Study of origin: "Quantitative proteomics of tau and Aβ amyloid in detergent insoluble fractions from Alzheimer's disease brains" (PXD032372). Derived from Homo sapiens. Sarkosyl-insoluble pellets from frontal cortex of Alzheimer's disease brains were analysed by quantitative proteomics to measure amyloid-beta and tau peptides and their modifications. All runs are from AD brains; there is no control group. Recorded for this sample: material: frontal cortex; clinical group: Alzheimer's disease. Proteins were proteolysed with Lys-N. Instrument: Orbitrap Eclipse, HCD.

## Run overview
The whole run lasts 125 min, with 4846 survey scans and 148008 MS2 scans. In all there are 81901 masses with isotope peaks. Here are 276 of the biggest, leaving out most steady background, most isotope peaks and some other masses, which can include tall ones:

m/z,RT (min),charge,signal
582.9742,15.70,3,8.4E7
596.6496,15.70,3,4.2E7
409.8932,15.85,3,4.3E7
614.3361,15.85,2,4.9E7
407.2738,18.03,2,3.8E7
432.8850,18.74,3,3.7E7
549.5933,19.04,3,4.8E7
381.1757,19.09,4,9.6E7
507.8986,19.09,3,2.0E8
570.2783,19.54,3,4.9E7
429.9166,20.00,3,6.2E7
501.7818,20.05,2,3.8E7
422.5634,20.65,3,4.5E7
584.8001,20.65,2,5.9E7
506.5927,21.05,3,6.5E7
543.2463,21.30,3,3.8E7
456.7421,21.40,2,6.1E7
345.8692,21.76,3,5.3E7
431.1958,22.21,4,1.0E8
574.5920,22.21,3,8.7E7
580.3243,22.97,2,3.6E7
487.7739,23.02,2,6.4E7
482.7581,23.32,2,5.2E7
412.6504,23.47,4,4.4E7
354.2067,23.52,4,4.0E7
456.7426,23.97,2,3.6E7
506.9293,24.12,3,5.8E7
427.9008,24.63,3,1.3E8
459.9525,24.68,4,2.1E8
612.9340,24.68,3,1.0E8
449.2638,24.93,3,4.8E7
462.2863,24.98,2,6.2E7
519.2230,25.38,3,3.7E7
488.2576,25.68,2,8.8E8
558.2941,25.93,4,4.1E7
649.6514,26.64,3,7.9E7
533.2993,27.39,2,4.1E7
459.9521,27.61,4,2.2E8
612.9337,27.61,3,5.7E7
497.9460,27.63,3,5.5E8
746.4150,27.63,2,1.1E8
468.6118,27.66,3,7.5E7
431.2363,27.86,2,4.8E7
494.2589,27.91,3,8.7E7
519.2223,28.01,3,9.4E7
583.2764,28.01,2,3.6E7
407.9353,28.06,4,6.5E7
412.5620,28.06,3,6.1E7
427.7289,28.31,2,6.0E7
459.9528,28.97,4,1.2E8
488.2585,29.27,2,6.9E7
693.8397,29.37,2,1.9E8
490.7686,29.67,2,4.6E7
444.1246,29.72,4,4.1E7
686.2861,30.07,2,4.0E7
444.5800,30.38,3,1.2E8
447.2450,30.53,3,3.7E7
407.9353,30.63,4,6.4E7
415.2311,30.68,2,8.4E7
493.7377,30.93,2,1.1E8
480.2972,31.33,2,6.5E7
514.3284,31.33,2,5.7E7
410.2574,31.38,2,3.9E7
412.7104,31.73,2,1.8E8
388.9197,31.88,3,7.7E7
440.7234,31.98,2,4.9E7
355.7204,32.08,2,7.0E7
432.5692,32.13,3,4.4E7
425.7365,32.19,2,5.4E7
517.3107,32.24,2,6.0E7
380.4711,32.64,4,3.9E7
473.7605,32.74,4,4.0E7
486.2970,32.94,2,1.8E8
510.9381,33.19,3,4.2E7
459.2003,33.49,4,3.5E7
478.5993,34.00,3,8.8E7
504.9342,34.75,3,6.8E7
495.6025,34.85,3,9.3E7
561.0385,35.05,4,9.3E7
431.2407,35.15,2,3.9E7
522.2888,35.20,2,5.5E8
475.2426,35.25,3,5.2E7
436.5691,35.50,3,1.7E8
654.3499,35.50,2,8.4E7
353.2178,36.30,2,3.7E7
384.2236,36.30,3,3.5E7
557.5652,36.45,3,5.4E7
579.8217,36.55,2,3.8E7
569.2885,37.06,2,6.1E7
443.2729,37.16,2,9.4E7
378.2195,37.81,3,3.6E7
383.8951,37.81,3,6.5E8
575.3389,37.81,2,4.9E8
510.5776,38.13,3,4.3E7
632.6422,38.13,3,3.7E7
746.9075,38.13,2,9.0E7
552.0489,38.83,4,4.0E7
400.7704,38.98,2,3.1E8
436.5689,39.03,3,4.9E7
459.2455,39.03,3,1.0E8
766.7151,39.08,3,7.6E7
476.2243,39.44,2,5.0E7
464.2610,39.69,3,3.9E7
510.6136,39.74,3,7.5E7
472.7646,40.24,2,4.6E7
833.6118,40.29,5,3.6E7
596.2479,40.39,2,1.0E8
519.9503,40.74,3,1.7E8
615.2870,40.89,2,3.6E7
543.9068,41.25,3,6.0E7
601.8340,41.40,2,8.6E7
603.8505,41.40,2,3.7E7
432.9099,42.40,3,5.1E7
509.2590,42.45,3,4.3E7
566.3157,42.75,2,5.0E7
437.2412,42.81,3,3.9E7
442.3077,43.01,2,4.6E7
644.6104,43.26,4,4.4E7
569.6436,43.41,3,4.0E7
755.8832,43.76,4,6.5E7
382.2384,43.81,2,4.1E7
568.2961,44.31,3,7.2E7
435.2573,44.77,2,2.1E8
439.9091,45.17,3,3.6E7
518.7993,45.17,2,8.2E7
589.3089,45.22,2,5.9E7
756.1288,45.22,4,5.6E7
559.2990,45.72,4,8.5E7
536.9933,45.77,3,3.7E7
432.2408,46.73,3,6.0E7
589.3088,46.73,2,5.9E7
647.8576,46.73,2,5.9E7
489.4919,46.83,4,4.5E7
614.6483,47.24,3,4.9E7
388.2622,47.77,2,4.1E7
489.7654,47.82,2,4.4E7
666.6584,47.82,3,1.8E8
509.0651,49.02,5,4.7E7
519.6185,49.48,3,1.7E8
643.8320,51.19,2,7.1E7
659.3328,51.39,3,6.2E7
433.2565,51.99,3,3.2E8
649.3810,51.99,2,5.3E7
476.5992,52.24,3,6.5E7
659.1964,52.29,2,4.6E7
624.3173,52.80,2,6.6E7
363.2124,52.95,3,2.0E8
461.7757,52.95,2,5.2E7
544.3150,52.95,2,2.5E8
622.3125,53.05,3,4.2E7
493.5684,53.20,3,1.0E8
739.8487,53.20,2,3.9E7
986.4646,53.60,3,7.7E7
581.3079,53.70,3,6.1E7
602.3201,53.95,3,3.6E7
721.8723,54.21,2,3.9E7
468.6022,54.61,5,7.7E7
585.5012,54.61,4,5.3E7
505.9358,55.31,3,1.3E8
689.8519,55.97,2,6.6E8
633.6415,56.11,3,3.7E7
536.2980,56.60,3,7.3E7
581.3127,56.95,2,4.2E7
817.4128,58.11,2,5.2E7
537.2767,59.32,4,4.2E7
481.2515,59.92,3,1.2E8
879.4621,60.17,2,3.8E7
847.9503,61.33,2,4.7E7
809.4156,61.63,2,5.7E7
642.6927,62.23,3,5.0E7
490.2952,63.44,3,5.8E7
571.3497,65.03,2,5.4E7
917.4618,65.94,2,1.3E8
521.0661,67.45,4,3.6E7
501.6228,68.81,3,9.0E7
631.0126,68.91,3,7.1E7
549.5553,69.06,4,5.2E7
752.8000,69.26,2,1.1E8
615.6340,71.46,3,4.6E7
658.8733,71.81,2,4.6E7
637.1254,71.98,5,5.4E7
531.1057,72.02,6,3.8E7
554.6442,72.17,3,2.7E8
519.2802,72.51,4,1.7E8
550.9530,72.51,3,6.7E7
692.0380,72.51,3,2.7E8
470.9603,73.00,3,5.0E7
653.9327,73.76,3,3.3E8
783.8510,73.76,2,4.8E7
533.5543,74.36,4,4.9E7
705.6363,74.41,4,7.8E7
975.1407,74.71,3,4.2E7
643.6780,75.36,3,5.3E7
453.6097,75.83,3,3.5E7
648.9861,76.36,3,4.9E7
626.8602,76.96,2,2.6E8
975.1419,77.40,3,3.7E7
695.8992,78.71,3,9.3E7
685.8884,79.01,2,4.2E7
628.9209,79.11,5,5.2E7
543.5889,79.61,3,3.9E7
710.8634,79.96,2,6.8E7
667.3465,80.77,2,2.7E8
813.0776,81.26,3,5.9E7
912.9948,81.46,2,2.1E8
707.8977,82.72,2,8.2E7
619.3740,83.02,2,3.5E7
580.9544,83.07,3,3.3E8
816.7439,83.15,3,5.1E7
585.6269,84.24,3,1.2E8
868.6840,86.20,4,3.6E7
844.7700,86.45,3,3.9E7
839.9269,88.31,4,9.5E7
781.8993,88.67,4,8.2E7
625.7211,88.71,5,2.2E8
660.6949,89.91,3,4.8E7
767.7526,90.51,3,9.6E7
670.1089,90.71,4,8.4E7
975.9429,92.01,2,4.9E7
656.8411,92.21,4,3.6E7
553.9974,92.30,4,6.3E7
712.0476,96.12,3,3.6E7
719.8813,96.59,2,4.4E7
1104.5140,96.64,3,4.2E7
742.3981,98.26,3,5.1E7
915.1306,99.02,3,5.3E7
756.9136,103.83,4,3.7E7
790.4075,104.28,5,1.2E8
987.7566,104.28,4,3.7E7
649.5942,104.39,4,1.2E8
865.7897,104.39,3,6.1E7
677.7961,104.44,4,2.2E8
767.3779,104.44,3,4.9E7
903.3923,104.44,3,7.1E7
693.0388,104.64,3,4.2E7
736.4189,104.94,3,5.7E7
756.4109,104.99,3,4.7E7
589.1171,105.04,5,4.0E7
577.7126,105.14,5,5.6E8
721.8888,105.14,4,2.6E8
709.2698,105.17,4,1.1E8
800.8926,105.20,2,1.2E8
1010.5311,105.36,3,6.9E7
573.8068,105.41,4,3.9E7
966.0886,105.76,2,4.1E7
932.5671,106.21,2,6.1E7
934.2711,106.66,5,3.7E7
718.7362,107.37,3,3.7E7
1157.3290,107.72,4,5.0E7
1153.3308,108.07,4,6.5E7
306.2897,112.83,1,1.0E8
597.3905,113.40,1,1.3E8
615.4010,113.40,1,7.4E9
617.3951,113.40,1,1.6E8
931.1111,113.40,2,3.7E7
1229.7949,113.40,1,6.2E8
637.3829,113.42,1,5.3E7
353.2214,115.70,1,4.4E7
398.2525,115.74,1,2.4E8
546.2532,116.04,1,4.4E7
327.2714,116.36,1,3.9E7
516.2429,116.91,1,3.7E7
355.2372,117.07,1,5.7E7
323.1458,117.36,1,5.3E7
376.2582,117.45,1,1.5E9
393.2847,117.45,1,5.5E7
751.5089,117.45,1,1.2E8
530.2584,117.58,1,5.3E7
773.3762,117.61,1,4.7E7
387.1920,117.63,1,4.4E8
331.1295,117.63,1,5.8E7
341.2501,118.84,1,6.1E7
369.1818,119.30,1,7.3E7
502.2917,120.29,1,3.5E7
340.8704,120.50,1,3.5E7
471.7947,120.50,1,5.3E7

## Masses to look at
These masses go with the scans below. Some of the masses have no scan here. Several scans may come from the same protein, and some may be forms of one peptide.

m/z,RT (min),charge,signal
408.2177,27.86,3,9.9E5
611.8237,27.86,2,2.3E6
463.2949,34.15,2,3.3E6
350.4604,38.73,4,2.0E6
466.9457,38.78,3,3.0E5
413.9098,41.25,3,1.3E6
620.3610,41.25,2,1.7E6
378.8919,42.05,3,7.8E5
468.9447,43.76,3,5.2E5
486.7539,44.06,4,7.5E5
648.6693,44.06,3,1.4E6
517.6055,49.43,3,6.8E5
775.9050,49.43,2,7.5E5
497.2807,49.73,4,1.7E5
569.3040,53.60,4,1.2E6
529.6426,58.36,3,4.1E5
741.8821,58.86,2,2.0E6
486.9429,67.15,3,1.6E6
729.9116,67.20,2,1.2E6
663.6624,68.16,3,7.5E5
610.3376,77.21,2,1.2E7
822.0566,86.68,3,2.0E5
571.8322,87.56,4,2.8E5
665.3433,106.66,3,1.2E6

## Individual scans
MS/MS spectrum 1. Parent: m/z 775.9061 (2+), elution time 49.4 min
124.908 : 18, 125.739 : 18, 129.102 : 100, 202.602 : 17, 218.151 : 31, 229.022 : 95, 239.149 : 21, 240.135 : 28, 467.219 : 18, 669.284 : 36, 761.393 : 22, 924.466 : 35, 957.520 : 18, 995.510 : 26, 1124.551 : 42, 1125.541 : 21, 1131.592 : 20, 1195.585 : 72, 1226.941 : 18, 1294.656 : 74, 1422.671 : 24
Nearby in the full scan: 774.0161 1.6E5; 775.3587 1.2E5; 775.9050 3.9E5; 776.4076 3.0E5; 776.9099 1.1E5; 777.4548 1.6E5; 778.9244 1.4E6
Suggested sequence: KQVAEAYEVLSDAK, probability 0.99
From: DnaJ homolog subfamily B member 6 (DNAJB6, O75190) (or a close relative)
Peak assignments: 129.102 -> y1-H2O | 1294.656 -> y12 | 1195.585 -> y11 | 1124.551 -> y10 | 924.466 -> y8 | 218.151 -> y2 | 240.135 -> b2-NH3 | 995.510 -> y9 | 761.393 -> y7 | 239.149 -> b2-H2O | 1131.592 -> b10

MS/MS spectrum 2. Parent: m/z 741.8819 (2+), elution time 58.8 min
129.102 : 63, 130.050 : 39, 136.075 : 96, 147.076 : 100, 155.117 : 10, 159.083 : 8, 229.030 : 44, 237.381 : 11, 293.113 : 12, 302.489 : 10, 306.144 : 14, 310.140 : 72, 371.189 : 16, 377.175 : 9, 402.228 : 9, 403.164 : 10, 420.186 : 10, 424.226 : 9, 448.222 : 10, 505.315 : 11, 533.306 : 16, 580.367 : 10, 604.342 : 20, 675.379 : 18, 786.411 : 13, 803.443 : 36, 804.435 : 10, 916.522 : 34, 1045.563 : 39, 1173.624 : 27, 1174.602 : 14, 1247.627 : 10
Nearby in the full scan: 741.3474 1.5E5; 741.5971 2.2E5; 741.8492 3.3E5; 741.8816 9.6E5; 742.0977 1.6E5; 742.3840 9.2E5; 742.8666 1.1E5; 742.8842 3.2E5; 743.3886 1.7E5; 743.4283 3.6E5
Suggested sequence: KVAAYAAQLEQYQ, probability 0.99
From: Beta-soluble NSF attachment protein (NAPB, Q9H115)
Peak assignments: 147.076 -> y1 | 136.075 -> imm(Y) | 310.140 -> y2 | 130.050 -> y1-NH3 | 1045.563 -> b10 | 803.443 -> b8 | 916.522 -> b9 | 1173.624 -> b11 | 604.342 -> b6 | 675.379 -> b7 | 533.306 -> b5 | 371.189 -> int QLE | 306.144 -> int AAY | 786.411 -> b8-NH3 | 293.113 -> y2-NH3 | 505.315 -> a5 | 420.186 -> y3-H2O | 402.228 -> b8²⁺

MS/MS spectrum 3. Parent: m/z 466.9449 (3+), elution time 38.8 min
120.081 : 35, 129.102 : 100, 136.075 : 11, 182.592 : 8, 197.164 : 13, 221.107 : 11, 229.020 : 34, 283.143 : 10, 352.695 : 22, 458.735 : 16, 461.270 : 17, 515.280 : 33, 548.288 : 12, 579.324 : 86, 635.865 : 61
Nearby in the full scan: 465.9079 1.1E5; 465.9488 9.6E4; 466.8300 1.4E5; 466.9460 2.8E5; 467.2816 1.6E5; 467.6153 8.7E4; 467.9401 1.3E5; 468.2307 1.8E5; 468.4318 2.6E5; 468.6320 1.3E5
Suggested sequence: KIKIPDRFPER, probability 0.99
From: BTB/POZ domain-containing protein KCTD16 (KCTD16, Q68DU8)
Peak assignments: 579.324 -> y9²⁺ | 635.865 -> y10²⁺ | 120.081 -> imm(F) | 515.280 -> y8²⁺ | 352.695 -> y5²⁺ | 461.270 -> parent-NH3³⁺ | 458.735 -> y7²⁺ | 548.288 -> y4

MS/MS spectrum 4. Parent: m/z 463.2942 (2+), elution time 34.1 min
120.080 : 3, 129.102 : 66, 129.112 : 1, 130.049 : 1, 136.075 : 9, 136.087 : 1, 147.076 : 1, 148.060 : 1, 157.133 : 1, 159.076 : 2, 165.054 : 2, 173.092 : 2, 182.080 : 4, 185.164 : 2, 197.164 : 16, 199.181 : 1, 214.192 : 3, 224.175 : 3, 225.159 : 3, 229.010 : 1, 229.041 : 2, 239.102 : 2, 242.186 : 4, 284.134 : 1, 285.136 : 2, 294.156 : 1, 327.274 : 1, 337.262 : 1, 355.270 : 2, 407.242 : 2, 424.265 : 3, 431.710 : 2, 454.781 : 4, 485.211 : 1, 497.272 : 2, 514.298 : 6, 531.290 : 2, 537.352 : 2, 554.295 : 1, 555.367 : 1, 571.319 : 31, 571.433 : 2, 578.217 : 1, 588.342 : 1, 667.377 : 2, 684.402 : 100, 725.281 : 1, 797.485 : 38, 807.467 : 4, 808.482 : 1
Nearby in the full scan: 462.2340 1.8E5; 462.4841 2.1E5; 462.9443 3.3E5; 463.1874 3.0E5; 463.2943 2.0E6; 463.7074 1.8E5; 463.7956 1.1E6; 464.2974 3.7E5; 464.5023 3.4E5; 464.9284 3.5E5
Suggested sequence: KILGPRLE, probability 0.99
From: Thioredoxin, mitochondrial (TXN2, Q99757)
Peak assignments: 684.402 -> y6 | 797.485 -> y7 | 571.319 -> y5 | 514.298 -> y4 | 454.781 -> parent-NH3²⁺ | 242.186 -> b2 | 225.159 -> b2-NH3 | 224.175 -> b2-H2O | 214.192 -> a2 | 424.265 -> int LGPR | 355.270 -> b3 | 667.377 -> y6-NH3 | 497.272 -> y4-NH3 | 554.295 -> y5-NH3 | 130.049 -> y1-H2O | 337.262 -> b3-H2O | 129.112 -> imm(R) | 327.274 -> a3 | 148.060 -> y1

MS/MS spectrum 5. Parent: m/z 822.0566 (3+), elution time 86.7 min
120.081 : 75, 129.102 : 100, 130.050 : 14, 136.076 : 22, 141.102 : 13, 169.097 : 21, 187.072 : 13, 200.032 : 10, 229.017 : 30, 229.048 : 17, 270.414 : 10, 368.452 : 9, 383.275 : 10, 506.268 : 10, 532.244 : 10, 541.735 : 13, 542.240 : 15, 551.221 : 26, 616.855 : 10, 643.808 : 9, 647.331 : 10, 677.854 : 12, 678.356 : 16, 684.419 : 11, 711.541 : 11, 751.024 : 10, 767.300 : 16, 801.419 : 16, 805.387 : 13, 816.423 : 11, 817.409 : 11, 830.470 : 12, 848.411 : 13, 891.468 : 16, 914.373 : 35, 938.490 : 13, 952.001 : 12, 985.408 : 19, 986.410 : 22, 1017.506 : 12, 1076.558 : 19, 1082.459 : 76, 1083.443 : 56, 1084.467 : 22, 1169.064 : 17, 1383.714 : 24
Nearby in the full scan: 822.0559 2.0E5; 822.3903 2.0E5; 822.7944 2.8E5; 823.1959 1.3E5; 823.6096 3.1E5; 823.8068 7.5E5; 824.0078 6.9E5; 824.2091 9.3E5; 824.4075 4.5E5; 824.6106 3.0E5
Suggested sequence: KLALEKYEEMFPAFTDSREC(cam), probability 0.90
From: Beta-soluble NSF attachment protein (NAPB, Q9H115)
Peak assignments: 1082.459 -> y9 | 120.081 -> imm(F) | 914.373 -> y7 | 551.221 -> y4 | 986.410 -> y8 M+1 | 136.076 -> imm(Y) | 985.408 -> y8 | 767.300 -> y6 | 542.240 -> y9²⁺ M+1 | 541.735 -> y9²⁺ | 532.244 -> int PAFTD

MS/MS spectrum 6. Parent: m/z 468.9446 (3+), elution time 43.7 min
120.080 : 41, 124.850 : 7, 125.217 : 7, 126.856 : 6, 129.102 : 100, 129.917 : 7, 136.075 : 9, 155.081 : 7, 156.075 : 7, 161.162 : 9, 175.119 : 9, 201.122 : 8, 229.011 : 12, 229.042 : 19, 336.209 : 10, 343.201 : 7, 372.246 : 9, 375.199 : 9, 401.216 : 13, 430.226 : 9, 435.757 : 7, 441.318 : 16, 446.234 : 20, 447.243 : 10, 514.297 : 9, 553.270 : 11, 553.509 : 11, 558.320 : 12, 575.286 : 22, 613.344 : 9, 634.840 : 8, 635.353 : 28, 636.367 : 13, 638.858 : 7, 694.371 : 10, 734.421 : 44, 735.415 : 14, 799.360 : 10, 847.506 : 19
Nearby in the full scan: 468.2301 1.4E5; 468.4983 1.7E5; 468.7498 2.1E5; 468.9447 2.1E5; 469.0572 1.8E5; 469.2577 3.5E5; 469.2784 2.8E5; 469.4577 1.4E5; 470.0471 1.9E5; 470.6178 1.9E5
Suggested sequence: KDSVKLVVRYTP, probability 0.90
From: Protein lin-7 homolog A (LIN7A, O14910)
Peak assignments: 734.421 -> y6 | 635.353 -> y5 | 847.506 -> y7 | 558.320 -> b5 | 336.209 -> b6²⁺ | 136.075 -> imm(Y) | 430.226 -> b4

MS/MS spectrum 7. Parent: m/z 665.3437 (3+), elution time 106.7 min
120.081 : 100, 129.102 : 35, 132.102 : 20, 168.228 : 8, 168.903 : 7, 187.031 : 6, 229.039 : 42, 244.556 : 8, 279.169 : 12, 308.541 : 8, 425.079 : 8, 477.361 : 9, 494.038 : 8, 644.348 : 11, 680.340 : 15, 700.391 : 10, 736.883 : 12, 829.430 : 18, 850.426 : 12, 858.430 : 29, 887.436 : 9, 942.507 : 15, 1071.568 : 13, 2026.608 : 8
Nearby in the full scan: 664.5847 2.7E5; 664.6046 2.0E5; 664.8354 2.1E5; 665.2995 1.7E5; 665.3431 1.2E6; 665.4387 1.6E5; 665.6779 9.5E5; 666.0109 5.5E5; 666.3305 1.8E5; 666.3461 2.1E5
Suggested sequence: KLSIEEELEKC(cam)IQDFL, probability 0.99
From: BTB/POZ domain-containing protein KCTD16 (KCTD16, Q68DU8)
Peak assignments: 120.081 -> imm(F) | 858.430 -> b14²⁺ | 132.102 -> y1 | 829.430 -> b7 | 942.507 -> b8 | 680.340 -> b11²⁺ | 1071.568 -> b9 | 279.169 -> y2 | 736.883 -> b12²⁺ | 700.391 -> b6

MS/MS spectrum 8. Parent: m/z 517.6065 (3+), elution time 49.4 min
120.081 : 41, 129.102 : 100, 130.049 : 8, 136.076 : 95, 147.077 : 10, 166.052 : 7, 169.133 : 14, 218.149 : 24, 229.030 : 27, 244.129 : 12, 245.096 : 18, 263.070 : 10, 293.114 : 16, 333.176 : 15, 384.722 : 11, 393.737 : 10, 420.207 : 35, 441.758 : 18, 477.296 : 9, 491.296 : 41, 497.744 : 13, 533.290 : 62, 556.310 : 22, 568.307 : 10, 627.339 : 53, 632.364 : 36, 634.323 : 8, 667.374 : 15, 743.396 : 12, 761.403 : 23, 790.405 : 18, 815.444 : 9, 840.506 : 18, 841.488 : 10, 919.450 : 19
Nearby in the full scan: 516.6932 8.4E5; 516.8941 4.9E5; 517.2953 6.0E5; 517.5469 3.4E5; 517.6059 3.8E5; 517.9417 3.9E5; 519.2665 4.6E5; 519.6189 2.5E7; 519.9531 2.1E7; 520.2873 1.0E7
Suggested sequence: KQVAEAYEVLSDAK, probability 0.99
From: DnaJ homolog subfamily B member 6 (DNAJB6, O75190) (or a close relative)
Peak assignments: 129.102 -> y1-H2O | 136.076 -> imm(Y) | 533.290 -> y5 | 627.339 -> b6 | 120.081 -> b2-H2O²⁺ | 632.364 -> y6 | 420.207 -> y4 | 218.149 -> y2 | 761.403 -> y7 | 556.310 -> b5 | 919.450 -> b8 | 790.405 -> b7 | 293.114 -> int YE | 333.176 -> y3 | 743.396 -> y7-H2O

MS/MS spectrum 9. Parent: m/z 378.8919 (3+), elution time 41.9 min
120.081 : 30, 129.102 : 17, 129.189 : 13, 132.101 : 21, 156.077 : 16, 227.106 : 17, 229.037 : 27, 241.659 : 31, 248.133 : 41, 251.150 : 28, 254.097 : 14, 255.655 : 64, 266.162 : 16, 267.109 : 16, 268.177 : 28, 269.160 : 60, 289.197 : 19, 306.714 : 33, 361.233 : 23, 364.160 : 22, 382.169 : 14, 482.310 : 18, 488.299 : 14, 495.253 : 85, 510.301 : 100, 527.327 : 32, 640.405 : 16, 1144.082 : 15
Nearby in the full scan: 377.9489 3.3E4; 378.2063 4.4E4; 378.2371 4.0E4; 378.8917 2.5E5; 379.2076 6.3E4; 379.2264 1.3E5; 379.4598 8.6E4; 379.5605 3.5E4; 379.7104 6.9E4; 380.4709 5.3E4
Suggested sequence: KRLELPEHL, probability 0.90
From: Riboflavin kinase (RFK, Q969G6)
Peak assignments: 510.301 -> b4-NH3 | 495.253 -> y4 | 255.655 -> b4-NH3²⁺ | 269.160 -> y2 | 248.133 -> y4²⁺ | 527.327 -> b4 | 251.150 -> y2-H2O | 268.177 -> b2-NH3 | 364.160 -> int PEH | 132.101 -> y1 | 267.109 -> int EH | 640.405 -> b5

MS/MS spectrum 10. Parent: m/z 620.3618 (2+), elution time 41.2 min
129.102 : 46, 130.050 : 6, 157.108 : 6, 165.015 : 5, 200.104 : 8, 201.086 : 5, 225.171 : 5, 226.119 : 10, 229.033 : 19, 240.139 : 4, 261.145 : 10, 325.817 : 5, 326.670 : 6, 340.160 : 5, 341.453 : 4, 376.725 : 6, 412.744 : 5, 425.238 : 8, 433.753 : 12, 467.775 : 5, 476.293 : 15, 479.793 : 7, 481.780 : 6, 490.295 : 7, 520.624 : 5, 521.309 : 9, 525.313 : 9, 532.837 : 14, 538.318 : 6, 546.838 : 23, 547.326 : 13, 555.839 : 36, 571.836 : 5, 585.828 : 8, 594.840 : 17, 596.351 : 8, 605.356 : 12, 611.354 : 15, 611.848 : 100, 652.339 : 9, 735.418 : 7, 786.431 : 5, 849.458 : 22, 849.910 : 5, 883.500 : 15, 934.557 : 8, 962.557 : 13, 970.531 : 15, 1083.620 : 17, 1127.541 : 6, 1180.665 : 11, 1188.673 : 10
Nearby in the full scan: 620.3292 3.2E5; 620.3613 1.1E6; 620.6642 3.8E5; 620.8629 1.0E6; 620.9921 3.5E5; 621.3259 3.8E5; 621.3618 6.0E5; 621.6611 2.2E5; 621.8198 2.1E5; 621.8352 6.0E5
Suggested sequence: RLSPAARNILE, probability 0.99
From: Pyruvate dehydrogenase protein X component, mitochondrial (PDHX, O00330)
Peak assignments: 611.848 -> parent-NH3²⁺ | 546.838 -> b10²⁺ | 849.458 -> b8-NH3 | 1083.620 -> y10 | 883.500 -> y8 | 970.531 -> y9 | 611.354 -> parent-H2O²⁺ | 962.557 -> b9-NH3 | 433.753 -> b8²⁺ | 261.145 -> y2 | 525.313 -> b5 | 596.351 -> b6 | 425.238 -> b8-NH3²⁺ | 490.295 -> b9²⁺ | 735.418 -> b7-NH3 | 130.050 -> y1-H2O | 376.725 -> b7²⁺ | 481.780 -> b9-NH3²⁺ | 538.318 -> b10-NH3²⁺

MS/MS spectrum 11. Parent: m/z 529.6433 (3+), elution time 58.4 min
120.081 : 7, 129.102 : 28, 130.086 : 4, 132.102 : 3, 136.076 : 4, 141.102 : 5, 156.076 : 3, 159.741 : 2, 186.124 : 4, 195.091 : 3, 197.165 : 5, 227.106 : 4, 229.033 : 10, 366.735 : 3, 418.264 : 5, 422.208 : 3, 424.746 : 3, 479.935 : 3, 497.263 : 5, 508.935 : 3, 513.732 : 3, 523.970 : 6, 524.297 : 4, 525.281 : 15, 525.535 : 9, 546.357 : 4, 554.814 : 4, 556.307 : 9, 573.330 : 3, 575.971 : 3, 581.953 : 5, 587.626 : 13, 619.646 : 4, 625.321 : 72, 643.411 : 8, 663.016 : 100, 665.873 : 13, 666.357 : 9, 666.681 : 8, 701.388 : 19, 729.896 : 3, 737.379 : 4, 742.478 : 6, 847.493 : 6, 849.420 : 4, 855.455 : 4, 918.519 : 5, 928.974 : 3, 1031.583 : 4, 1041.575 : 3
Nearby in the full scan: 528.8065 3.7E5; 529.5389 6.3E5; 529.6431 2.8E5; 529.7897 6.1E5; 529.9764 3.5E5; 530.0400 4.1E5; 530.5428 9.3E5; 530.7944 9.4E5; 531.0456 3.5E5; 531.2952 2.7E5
Suggested sequence: KGIQEIADSVKALSK, probability 0.99
From: Pyruvate dehydrogenase protein X component, mitochondrial (PDHX, O00330)
Peak assignments: 129.102 -> y1-H2O | 701.388 -> y13²⁺ | 556.307 -> b5 | 847.493 -> y8 | 523.970 -> parent-NH3³⁺ | 918.519 -> y9 | 418.264 -> y4 | 141.102 -> b3-H2O²⁺ | 186.124 -> b2 | 855.455 -> b8 | 130.086 -> y1-NH3 | 546.357 -> y5 | 366.735 -> y7²⁺ | 1041.575 -> b10

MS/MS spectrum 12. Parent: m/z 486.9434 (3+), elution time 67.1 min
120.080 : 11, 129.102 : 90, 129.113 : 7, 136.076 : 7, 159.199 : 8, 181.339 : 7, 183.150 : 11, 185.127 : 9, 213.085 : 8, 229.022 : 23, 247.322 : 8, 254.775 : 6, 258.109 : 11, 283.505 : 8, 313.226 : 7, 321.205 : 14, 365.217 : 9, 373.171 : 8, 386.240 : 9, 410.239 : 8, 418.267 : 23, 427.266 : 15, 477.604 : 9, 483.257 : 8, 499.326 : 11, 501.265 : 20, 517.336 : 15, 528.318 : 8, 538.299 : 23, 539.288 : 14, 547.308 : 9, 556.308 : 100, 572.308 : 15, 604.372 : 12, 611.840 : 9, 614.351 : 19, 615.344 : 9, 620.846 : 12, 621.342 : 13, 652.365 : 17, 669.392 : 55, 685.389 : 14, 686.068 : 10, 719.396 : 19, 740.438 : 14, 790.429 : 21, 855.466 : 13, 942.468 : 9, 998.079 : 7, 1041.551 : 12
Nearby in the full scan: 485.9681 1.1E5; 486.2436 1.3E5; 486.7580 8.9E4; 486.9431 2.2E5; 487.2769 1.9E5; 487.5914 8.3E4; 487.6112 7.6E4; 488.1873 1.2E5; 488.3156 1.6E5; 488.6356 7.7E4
Relative to scan 11, the neutral mass is about 128.10 Da lighter. Recurring here: scan 11's b5 and b8. Moved by the same mass: that scan's y5 to 418.267 (y4 here), y8 to 719.396 (y7 here), y9 to 790.429 (y8 here).
Suggested sequence: KGIQEIADSVKALS, probability 0.99
From: Pyruvate dehydrogenase protein X component, mitochondrial (PDHX, O00330)
Peak assignments: 556.308 -> b5 | 669.392 -> b6 | 418.267 -> y4 | 538.299 -> b5-H2O | 790.429 -> y8 | 719.396 -> y7 | 652.365 -> b6-NH3 | 427.266 -> b4 | 517.336 -> y5 | 572.308 -> y11-NH3²⁺ | 740.438 -> b7 | 539.288 -> b5-NH3 | 855.466 -> b8 | 620.846 -> b12²⁺ | 1041.551 -> b10 | 604.372 -> y6 | 499.326 -> y5-H2O | 258.109 -> int QE | 611.840 -> b12-H2O²⁺ | 185.127 -> int IA | 386.240 -> int SVKA | 528.318 -> a5 | 373.171 -> int ADSV | 410.239 -> b4-NH3 | 313.226 -> int KAL

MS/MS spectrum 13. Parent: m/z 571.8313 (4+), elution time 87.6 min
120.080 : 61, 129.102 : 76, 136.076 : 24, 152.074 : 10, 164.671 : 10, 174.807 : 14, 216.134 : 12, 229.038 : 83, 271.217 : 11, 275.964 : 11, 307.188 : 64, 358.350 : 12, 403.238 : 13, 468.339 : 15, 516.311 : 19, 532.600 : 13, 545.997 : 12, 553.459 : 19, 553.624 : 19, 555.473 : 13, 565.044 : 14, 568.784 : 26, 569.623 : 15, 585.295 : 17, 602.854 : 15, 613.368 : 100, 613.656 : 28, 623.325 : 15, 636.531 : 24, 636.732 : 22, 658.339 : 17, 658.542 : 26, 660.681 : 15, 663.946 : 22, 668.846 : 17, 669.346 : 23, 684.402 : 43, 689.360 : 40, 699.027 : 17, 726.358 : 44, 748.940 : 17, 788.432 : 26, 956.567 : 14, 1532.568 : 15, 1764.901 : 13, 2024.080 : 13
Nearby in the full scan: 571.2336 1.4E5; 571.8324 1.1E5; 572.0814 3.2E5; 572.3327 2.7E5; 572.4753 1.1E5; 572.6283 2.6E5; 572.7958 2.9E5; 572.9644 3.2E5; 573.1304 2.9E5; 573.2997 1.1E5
Suggested sequence: KDFLAGGVAAAISKTAVAPIERV, probability 0.90
From: ADP/ATP translocase 2 (SLC25A5, P05141)
Peak assignments: 613.368 -> y5 | 307.188 -> y5²⁺ | 120.080 -> imm(F) | 684.402 -> y6 | 689.360 -> b7 | 788.432 -> b8 | 516.311 -> y4 | 748.940 -> y15²⁺ | 403.238 -> y3 | 216.134 -> a2

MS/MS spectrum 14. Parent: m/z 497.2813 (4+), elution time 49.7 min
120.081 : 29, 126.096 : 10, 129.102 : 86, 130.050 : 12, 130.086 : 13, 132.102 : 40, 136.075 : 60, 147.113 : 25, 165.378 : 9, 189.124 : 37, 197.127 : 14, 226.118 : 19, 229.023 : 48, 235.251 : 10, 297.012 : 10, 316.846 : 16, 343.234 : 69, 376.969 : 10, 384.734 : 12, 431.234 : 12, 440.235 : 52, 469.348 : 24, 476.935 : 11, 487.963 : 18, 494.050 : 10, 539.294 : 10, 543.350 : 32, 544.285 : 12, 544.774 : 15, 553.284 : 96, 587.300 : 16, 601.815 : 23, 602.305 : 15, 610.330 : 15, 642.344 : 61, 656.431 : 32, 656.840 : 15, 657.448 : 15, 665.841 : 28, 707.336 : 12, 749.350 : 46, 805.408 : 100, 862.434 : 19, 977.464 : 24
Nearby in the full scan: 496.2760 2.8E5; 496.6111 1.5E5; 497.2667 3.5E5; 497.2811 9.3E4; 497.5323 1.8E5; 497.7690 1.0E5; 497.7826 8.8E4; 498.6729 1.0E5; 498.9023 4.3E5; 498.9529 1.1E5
Suggested sequence: KPSEPRPSPEPQISIPVK, probability 0.90
From: Pyruvate dehydrogenase protein X component, mitochondrial (PDHX, O00330)
Peak assignments: 553.284 -> b10²⁺ | 129.102 -> y1-H2O | 343.234 -> y3 | 440.235 -> b8²⁺ | 543.350 -> y5 | 656.431 -> y6 | 665.841 -> b12²⁺ | 147.113 -> y1 | 601.815 -> b11²⁺ | 862.434 -> b8-NH3 | 544.774 -> b10-NH3²⁺ | 656.840 -> b12-H2O²⁺ | 130.086 -> y1-NH3 | 431.234 -> b8-H2O²⁺ | 544.285 -> b10-H2O²⁺

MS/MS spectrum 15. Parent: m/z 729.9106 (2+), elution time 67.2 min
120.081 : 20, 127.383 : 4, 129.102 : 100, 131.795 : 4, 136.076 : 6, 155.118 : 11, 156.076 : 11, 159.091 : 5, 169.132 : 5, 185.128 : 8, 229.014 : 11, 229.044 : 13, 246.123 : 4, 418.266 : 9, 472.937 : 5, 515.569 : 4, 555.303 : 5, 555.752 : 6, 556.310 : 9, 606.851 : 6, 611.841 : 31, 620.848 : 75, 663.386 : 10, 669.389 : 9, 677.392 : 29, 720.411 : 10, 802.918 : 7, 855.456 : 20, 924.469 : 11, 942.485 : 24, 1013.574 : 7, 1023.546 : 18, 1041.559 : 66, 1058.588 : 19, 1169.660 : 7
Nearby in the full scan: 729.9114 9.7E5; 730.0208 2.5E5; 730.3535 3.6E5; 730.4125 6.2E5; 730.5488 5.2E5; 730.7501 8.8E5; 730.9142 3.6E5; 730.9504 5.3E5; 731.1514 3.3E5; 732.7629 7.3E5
The same neutral mass as scan 12, at another charge and at about the same time. Recurring here: that scan's b5, b6, b8, b10, b12²⁺ and y4.
Suggested sequence: KGIQEIADSVKALS, probability 0.99
From: Pyruvate dehydrogenase protein X component, mitochondrial (PDHX, O00330)
Peak assignments: 620.848 -> b12²⁺ | 1041.559 -> b10 | 611.841 -> b12-H2O²⁺ | 677.392 -> b13²⁺ | 942.485 -> b9 | 855.456 -> b8 | 1023.546 -> b10-H2O | 924.469 -> b9-H2O | 418.266 -> y4 | 669.389 -> b6 | 556.310 -> b5 | 185.128 -> int IA | 1169.660 -> b11

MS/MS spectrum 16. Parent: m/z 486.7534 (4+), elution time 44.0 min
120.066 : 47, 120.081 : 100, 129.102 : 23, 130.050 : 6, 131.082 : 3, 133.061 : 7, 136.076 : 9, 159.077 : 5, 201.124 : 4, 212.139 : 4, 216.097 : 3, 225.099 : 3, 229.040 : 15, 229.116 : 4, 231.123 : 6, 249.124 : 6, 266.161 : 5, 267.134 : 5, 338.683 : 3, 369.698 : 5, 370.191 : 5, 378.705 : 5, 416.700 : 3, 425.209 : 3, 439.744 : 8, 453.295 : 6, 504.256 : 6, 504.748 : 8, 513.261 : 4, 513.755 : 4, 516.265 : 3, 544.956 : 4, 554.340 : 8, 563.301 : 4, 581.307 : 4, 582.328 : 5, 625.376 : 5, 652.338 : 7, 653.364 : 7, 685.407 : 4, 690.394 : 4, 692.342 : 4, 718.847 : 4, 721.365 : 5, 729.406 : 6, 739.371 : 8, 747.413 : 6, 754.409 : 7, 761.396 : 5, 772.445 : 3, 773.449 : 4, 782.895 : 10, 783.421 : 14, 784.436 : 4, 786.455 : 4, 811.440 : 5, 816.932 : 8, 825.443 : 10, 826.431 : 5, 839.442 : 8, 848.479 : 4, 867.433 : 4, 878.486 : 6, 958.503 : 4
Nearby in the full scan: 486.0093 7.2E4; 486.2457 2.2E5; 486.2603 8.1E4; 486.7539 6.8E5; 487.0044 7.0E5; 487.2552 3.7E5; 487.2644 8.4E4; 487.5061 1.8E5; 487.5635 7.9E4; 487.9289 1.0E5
Suggested sequence: KHSLDASQGTATGPRGIFT, probability 0.99
From: Pyruvate dehydrogenase protein X component, mitochondrial (PDHX, O00330)
Peak assignments: 120.081 -> imm(F) | 120.066 -> y1 | 782.895 -> b16²⁺ | 839.442 -> b17²⁺ | 504.748 -> b10-NH3²⁺ | 739.371 -> b7 | 652.338 -> b6 | 729.406 -> y7-H2O | 504.256 -> b10-H2O²⁺ | 747.413 -> y7 | 249.124 -> y2-H2O | 267.134 -> y2 | 159.077 -> int AS | 266.161 -> b2 | 721.365 -> b7-H2O | 370.191 -> b7²⁺ | 867.433 -> b8 | 513.261 -> b10²⁺ | 581.307 -> b5 | 563.301 -> b5-H2O | 690.394 -> y6 | 848.479 -> y8 | 229.116 -> int LD | 201.124 -> int SL | 216.097 -> int SQ | 225.099 -> int HS | 425.209 -> b8-H2O²⁺ | 131.082 -> int AS-CO

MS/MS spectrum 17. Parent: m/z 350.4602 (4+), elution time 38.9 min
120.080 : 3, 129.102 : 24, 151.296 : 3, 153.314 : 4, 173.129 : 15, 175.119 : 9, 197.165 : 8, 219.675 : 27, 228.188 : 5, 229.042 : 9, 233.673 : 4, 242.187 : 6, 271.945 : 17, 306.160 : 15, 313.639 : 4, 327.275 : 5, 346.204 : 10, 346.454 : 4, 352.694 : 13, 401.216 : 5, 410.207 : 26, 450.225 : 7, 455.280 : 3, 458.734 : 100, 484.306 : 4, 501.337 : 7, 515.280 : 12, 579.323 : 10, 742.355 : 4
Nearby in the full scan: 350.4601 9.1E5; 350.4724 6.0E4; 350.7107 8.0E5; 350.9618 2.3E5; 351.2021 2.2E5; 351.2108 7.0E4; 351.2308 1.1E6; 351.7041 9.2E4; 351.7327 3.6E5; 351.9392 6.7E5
Same neutral mass as scan 3, in a different charge state and at about the same time. Recurring here: that scan's y5²⁺, y7²⁺, y8²⁺ and y9²⁺.
Suggested sequence: KIKIPDRFPER, probability 0.99
From: BTB/POZ domain-containing protein KCTD16 (KCTD16, Q68DU8)
Peak assignments: 458.734 -> y7²⁺ | 410.207 -> y6²⁺ | 306.160 -> y7³⁺ | 352.694 -> y5²⁺ | 515.280 -> y8²⁺ | 346.204 -> parent-NH3⁴⁺ | 579.323 -> y9²⁺ | 175.119 -> y1 | 450.225 -> y7-NH3²⁺ | 242.187 -> b2 | 401.216 -> y3 | 233.673 -> b4-NH3²⁺ | 742.355 -> int PDRFPE | 346.454 -> parent-NH3⁴⁺ M+1 | 120.080 -> imm(F)

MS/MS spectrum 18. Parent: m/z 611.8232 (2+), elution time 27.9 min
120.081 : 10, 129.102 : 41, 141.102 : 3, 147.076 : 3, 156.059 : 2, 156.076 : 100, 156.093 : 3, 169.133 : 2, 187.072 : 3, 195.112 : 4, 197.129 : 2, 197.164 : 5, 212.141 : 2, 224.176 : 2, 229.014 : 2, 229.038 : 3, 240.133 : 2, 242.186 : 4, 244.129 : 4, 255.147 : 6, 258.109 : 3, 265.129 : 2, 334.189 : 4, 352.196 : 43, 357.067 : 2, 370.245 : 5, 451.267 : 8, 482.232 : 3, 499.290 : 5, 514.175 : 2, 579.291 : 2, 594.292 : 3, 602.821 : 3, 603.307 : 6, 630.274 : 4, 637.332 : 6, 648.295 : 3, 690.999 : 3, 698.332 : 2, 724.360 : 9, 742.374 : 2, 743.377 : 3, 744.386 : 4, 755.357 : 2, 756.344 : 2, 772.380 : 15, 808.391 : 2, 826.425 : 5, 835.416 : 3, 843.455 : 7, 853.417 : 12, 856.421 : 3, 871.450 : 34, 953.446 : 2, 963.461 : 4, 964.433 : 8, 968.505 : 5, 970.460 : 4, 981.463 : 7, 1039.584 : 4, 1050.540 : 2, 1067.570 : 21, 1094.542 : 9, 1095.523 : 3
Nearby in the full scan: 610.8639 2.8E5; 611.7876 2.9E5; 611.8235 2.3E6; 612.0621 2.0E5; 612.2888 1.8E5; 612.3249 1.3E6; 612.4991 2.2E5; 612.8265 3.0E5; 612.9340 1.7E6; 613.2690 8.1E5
Suggested sequence: KLQESGEVPVH, probability 0.99
From: Protein lin-7 homolog A (LIN7A, O14910)
Peak assignments: 156.076 -> y1 | 352.196 -> y3 | 871.450 -> b8 | 1067.570 -> b10 | 772.380 -> b7 | 853.417 -> y8 | 724.360 -> y7 | 1094.542 -> y10 | 964.433 -> y9-NH3 | 451.267 -> y4 | 981.463 -> y9 | 843.455 -> a8 | 255.147 -> y2 | 637.332 -> y6 | 603.307 -> parent-NH3²⁺ | 370.245 -> b3 | 499.290 -> b4 | 968.505 -> b9 | 1039.584 -> a10 | 242.186 -> b2 | 963.461 -> y9-H2O | 744.386 -> a7 | 334.189 -> y3-H2O | 258.109 -> int QE | 602.821 -> parent-H2O²⁺ | 482.232 -> y9-H2O²⁺ | 187.072 -> int GE | 224.176 -> b2-H2O | 169.133 -> int VP-CO | 197.129 -> int VP | 1050.540 -> b10-NH3 | 755.357 -> b7-NH3

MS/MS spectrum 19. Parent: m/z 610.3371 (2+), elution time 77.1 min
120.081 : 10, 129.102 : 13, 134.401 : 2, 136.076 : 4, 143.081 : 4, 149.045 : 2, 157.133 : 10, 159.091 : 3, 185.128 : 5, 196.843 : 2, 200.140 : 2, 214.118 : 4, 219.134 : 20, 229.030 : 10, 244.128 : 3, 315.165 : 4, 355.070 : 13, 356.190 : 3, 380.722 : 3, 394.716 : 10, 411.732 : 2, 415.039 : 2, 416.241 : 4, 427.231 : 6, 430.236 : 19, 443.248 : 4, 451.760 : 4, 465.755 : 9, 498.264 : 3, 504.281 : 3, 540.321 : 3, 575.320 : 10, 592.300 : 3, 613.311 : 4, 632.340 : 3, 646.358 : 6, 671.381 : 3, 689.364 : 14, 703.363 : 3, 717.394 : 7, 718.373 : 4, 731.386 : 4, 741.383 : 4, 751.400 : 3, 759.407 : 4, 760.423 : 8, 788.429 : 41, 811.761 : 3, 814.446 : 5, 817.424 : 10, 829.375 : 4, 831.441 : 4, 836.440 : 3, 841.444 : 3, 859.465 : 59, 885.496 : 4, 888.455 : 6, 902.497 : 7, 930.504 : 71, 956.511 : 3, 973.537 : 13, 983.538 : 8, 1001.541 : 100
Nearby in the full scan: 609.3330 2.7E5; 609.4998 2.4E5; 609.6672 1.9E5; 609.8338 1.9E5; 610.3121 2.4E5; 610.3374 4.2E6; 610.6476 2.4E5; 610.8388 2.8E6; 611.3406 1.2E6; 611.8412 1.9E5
Suggested sequence: KDFLAGGVAAAIS, probability 0.99
From: ADP/ATP translocase 2 (SLC25A5, P05141)
Peak assignments: 1001.541 -> b11 | 930.504 -> b10 | 859.465 -> b9 | 788.429 -> b8 | 219.134 -> y2 | 430.236 -> b9²⁺ | 689.364 -> b7 | 157.133 -> int LA-CO | 120.081 -> imm(F) | 394.716 -> b8²⁺ | 575.320 -> b5 | 465.755 -> b10²⁺ | 983.538 -> b11-H2O | 185.128 -> int LA | 214.118 -> int GGV | 143.081 -> int AA | 632.340 -> b6 | 244.128 -> b2 | 504.281 -> b4

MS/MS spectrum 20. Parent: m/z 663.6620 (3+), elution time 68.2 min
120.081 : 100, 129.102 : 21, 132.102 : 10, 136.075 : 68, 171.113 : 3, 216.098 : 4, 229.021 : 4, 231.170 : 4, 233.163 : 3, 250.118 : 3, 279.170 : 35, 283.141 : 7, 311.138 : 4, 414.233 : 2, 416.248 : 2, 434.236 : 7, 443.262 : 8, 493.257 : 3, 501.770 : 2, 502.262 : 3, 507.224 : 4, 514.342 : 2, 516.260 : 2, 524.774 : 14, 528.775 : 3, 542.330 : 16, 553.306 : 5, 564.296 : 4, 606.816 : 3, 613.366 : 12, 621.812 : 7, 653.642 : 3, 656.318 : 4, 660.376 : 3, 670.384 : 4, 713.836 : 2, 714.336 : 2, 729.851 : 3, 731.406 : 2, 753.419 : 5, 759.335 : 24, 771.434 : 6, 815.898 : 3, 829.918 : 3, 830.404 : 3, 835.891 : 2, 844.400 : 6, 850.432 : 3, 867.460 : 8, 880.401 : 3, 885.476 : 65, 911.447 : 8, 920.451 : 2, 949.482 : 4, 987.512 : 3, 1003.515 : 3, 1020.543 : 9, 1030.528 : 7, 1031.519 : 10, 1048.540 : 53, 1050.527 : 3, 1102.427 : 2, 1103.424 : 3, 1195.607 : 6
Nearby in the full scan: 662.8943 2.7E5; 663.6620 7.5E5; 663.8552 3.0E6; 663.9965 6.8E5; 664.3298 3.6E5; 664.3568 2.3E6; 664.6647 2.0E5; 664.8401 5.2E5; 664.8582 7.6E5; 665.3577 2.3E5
Suggested sequence: KSTVPHAYATADC(cam)DLGAVL, probability 0.90
From: Pyruvate dehydrogenase protein X component, mitochondrial (PDHX, O00330)
Peak assignments: 136.075 -> imm(Y) | 759.335 -> b14²⁺ | 132.102 -> y1 | 621.812 -> b12²⁺ | 844.400 -> b16²⁺ | 231.170 -> y2 | 564.296 -> b11²⁺ | 729.851 -> y14-H2O²⁺ | 528.775 -> b10²⁺ | 920.451 -> b18-H2O²⁺ | 835.891 -> b16-NH3²⁺ | 416.248 -> b4
Likely also present: KSQVVAGTNYFI, charge 2, m/z 663.86; its peaks: 279.170 -> y2 | 443.262 -> b4 | 542.330 -> b5 | 613.366 -> b6 | 670.384 -> b7 | 771.434 -> b8 | 885.476 -> b9 | 1048.540 -> b10 | 1195.607 -> b11

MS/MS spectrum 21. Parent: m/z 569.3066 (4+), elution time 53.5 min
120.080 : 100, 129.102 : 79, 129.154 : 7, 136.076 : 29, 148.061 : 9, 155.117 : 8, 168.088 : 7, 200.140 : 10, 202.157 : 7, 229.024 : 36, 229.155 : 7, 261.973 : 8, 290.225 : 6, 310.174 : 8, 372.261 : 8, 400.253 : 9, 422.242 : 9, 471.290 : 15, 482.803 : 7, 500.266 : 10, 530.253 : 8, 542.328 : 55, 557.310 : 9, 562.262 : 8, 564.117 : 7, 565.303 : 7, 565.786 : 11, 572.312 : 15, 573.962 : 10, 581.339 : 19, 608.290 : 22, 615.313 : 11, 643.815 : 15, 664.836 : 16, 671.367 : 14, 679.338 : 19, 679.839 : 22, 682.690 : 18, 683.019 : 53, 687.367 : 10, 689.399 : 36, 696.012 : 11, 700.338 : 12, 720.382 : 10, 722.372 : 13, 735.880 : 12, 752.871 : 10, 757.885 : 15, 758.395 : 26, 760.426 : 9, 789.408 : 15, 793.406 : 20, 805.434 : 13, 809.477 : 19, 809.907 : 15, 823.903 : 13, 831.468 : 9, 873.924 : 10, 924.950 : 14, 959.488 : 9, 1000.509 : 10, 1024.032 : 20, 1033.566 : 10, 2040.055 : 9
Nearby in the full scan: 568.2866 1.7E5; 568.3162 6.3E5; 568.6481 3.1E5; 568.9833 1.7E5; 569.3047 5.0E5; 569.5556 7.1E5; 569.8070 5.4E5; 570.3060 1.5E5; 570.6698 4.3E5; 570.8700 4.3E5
Suggested sequence: KATVAAFAASEGHSHPRVVELP, probability 0.99
From: Protein lin-7 homolog A (LIN7A, O14910) (or a close relative)
Peak assignments: 120.080 -> imm(F) | 542.328 -> b6 | 689.399 -> b7 | 793.406 -> y15²⁺ | 809.477 -> y7 | 581.339 -> int PRVVE | 682.690 -> b20³⁺ | 664.836 -> b14²⁺ | 757.885 -> y14²⁺ | 471.290 -> b5 | 722.372 -> y13²⁺ | 1033.566 -> y9 | 200.140 -> b2 | 720.382 -> b21³⁺ | 400.253 -> b4 | 831.468 -> b9 | 760.426 -> b8 | 372.261 -> a4 | 229.155 -> y2

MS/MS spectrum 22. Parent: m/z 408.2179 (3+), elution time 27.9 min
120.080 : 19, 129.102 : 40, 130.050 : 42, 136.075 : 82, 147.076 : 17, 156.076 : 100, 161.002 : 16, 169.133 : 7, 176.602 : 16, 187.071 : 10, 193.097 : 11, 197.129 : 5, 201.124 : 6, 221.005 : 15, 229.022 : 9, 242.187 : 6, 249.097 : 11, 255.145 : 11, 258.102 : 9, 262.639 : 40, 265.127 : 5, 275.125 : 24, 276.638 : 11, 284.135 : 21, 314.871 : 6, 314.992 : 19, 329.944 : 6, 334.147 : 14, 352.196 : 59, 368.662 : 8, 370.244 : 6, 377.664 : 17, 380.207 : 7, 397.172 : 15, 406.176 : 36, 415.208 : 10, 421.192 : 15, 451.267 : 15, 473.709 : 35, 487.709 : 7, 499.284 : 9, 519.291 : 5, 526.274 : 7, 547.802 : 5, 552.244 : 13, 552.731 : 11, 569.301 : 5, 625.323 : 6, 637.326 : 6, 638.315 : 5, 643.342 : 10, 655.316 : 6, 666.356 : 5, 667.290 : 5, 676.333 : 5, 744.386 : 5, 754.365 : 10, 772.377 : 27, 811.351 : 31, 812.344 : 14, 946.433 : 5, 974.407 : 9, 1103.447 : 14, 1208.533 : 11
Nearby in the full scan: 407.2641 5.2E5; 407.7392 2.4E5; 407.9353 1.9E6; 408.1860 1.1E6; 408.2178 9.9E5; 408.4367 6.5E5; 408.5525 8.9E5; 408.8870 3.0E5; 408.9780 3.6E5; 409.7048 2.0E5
Same neutral mass as scan 18, in a different charge state and at about the same time. Recurring here: that scan's b3, b4, b7, y1, y2, y3, y4 and y6.
Suggested sequence: KLQESGEVPVH, probability 0.99
From: Protein lin-7 homolog A (LIN7A, O14910)
Peak assignments: 156.076 -> y1 | 352.196 -> y3 | 772.377 -> b7 | 176.602 -> y3²⁺ | 451.267 -> y4 | 255.145 -> y2 | 643.342 -> b6 | 754.365 -> b7-H2O | 499.284 -> b4 | 242.187 -> b2 | 637.326 -> y6 | 625.323 -> b6-H2O | 370.244 -> b3 | 569.301 -> b5-NH3 | 744.386 -> a7

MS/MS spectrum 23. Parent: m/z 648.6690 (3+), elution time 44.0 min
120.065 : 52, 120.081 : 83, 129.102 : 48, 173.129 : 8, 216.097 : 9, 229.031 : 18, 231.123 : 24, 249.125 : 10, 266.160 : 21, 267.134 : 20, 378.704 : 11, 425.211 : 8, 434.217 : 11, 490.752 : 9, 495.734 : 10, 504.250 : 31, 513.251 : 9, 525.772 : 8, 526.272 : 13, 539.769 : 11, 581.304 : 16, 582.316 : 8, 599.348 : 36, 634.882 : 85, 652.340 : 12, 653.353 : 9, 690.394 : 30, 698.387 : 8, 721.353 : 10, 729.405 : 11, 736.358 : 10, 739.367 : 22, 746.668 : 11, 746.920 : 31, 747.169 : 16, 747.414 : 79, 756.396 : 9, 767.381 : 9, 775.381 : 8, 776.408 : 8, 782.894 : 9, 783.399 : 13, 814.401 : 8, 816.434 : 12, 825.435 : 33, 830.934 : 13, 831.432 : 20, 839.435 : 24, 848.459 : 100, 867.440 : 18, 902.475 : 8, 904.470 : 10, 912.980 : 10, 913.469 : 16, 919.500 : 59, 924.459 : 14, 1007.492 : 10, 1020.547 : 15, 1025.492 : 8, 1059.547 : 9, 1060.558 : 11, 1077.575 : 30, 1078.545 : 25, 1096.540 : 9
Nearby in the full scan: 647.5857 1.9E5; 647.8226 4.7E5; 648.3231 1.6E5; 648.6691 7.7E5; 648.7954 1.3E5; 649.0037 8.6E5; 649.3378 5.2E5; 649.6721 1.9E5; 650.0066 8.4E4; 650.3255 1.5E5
The same neutral mass as scan 16, at another charge and at about the same time. Recurring here: scan 16's b10²⁺, b16²⁺, b17²⁺, y1, y2, y6, y7 and y8.
Suggested sequence: KHSLDASQGTATGPRGIFT, probability 0.99
From: Pyruvate dehydrogenase protein X component, mitochondrial (PDHX, O00330)
Peak assignments: 848.459 -> y8 | 120.081 -> imm(F) | 747.414 -> y7 | 919.500 -> y9 | 120.065 -> y1 | 504.250 -> b10-H2O²⁺ | 1077.575 -> y11 | 690.394 -> y6 | 839.435 -> b17²⁺ | 739.367 -> b7 | 266.160 -> b2 | 267.134 -> y2 | 831.432 -> y8-NH3 | 867.440 -> b8 | 581.304 -> b5 | 1020.547 -> y10 | 924.459 -> b9 | 783.399 -> b16²⁺ M+1 | 830.934 -> b17-NH3²⁺ | 652.340 -> b6 | 1060.558 -> y11-H2O M+1 | 434.217 -> b8²⁺ | 729.405 -> y7-H2O | 539.769 -> b11-H2O²⁺ | 1007.492 -> b10-H2O | 249.125 -> y2-H2O | 721.353 -> b7-H2O | 904.470 -> b18-NH3²⁺ | 912.980 -> b18²⁺ | 1059.547 -> y11-H2O | 513.251 -> b10²⁺ | 216.097 -> int SQ | 782.894 -> b16²⁺ | 1096.540 -> b11 | 425.211 -> b8-H2O²⁺ | 902.475 -> y9-NH3 | 1025.492 -> b10

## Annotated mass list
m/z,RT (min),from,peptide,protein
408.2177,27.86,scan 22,KLQESGEVPVH,LIN7A
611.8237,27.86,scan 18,KLQESGEVPVH,LIN7A
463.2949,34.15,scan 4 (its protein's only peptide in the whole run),KILGPRLE,TXN2 (rests on one peptide)
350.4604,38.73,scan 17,KIKIPDRFPER,KCTD16
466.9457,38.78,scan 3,KIKIPDRFPER,KCTD16
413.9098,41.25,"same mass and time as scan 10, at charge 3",RLSPAARNILE,PDHX
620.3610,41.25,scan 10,RLSPAARNILE,PDHX
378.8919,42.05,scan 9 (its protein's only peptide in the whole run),KRLELPEHL,RFK (rests on one peptide)
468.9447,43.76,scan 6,KDSVKLVVRYTP,LIN7A
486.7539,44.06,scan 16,KHSLDASQGTATGPRGIFT,PDHX
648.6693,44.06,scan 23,KHSLDASQGTATGPRGIFT,PDHX
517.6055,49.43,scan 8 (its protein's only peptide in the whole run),KQVAEAYEVLSDAK,DNAJB6 (or a close relative) (rests on one peptide)
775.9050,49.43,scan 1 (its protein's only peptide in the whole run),KQVAEAYEVLSDAK,DNAJB6 (or a close relative) (rests on one peptide)
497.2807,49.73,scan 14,KPSEPRPSPEPQISIPVK,PDHX
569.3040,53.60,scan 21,KATVAAFAASEGHSHPRVVELP,LIN7A (or a close relative)
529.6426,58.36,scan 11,KGIQEIADSVKALSK,PDHX
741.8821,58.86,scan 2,KVAAYAAQLEQYQ,NAPB
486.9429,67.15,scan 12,KGIQEIADSVKALS,PDHX
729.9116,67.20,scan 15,KGIQEIADSVKALS,PDHX
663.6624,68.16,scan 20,KSTVPHAYATADC(cam)DLGAVL,PDHX
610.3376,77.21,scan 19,KDFLAGGVAAAIS,SLC25A5
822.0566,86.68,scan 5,KLALEKYEEMFPAFTDSREC(cam),NAPB
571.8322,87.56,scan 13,KDFLAGGVAAAISKTAVAPIERV,SLC25A5
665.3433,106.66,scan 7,KLSIEEELEKC(cam)IQDFL,KCTD16

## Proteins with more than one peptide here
- Scans 2 and 5: 2 peptides of Beta-soluble NSF attachment protein (NAPB, Q9H115). These scans cover residues 167-179 and 222-241 of its 298 residues.
- Scans 3, 7 and 17: 2 peptides of BTB/POZ domain-containing protein KCTD16 (KCTD16, Q68DU8). These scans cover residues 388-414 of its 428 residues.
- Scans 6, 18, 21 and 22: 3 peptides of Protein lin-7 homolog A (LIN7A, O14910). These scans cover residues 38-48, 91-112 and 179-190 of its 233 residues. 1 of the peptides could also come from a close relative.
- Scans 10, 11, 12, 14, 15, 16, 20 and 23: 6 peptides of Pyruvate dehydrogenase protein X component, mitochondrial (PDHX, O00330). These scans cover residues 155-172, 183-212, 295-313 and 384-398 of its 501 residues.
- Scans 13 and 19: 2 peptides of ADP/ATP translocase 2 (SLC25A5, P05141). These scans cover residues 10-32 of its 298 residues.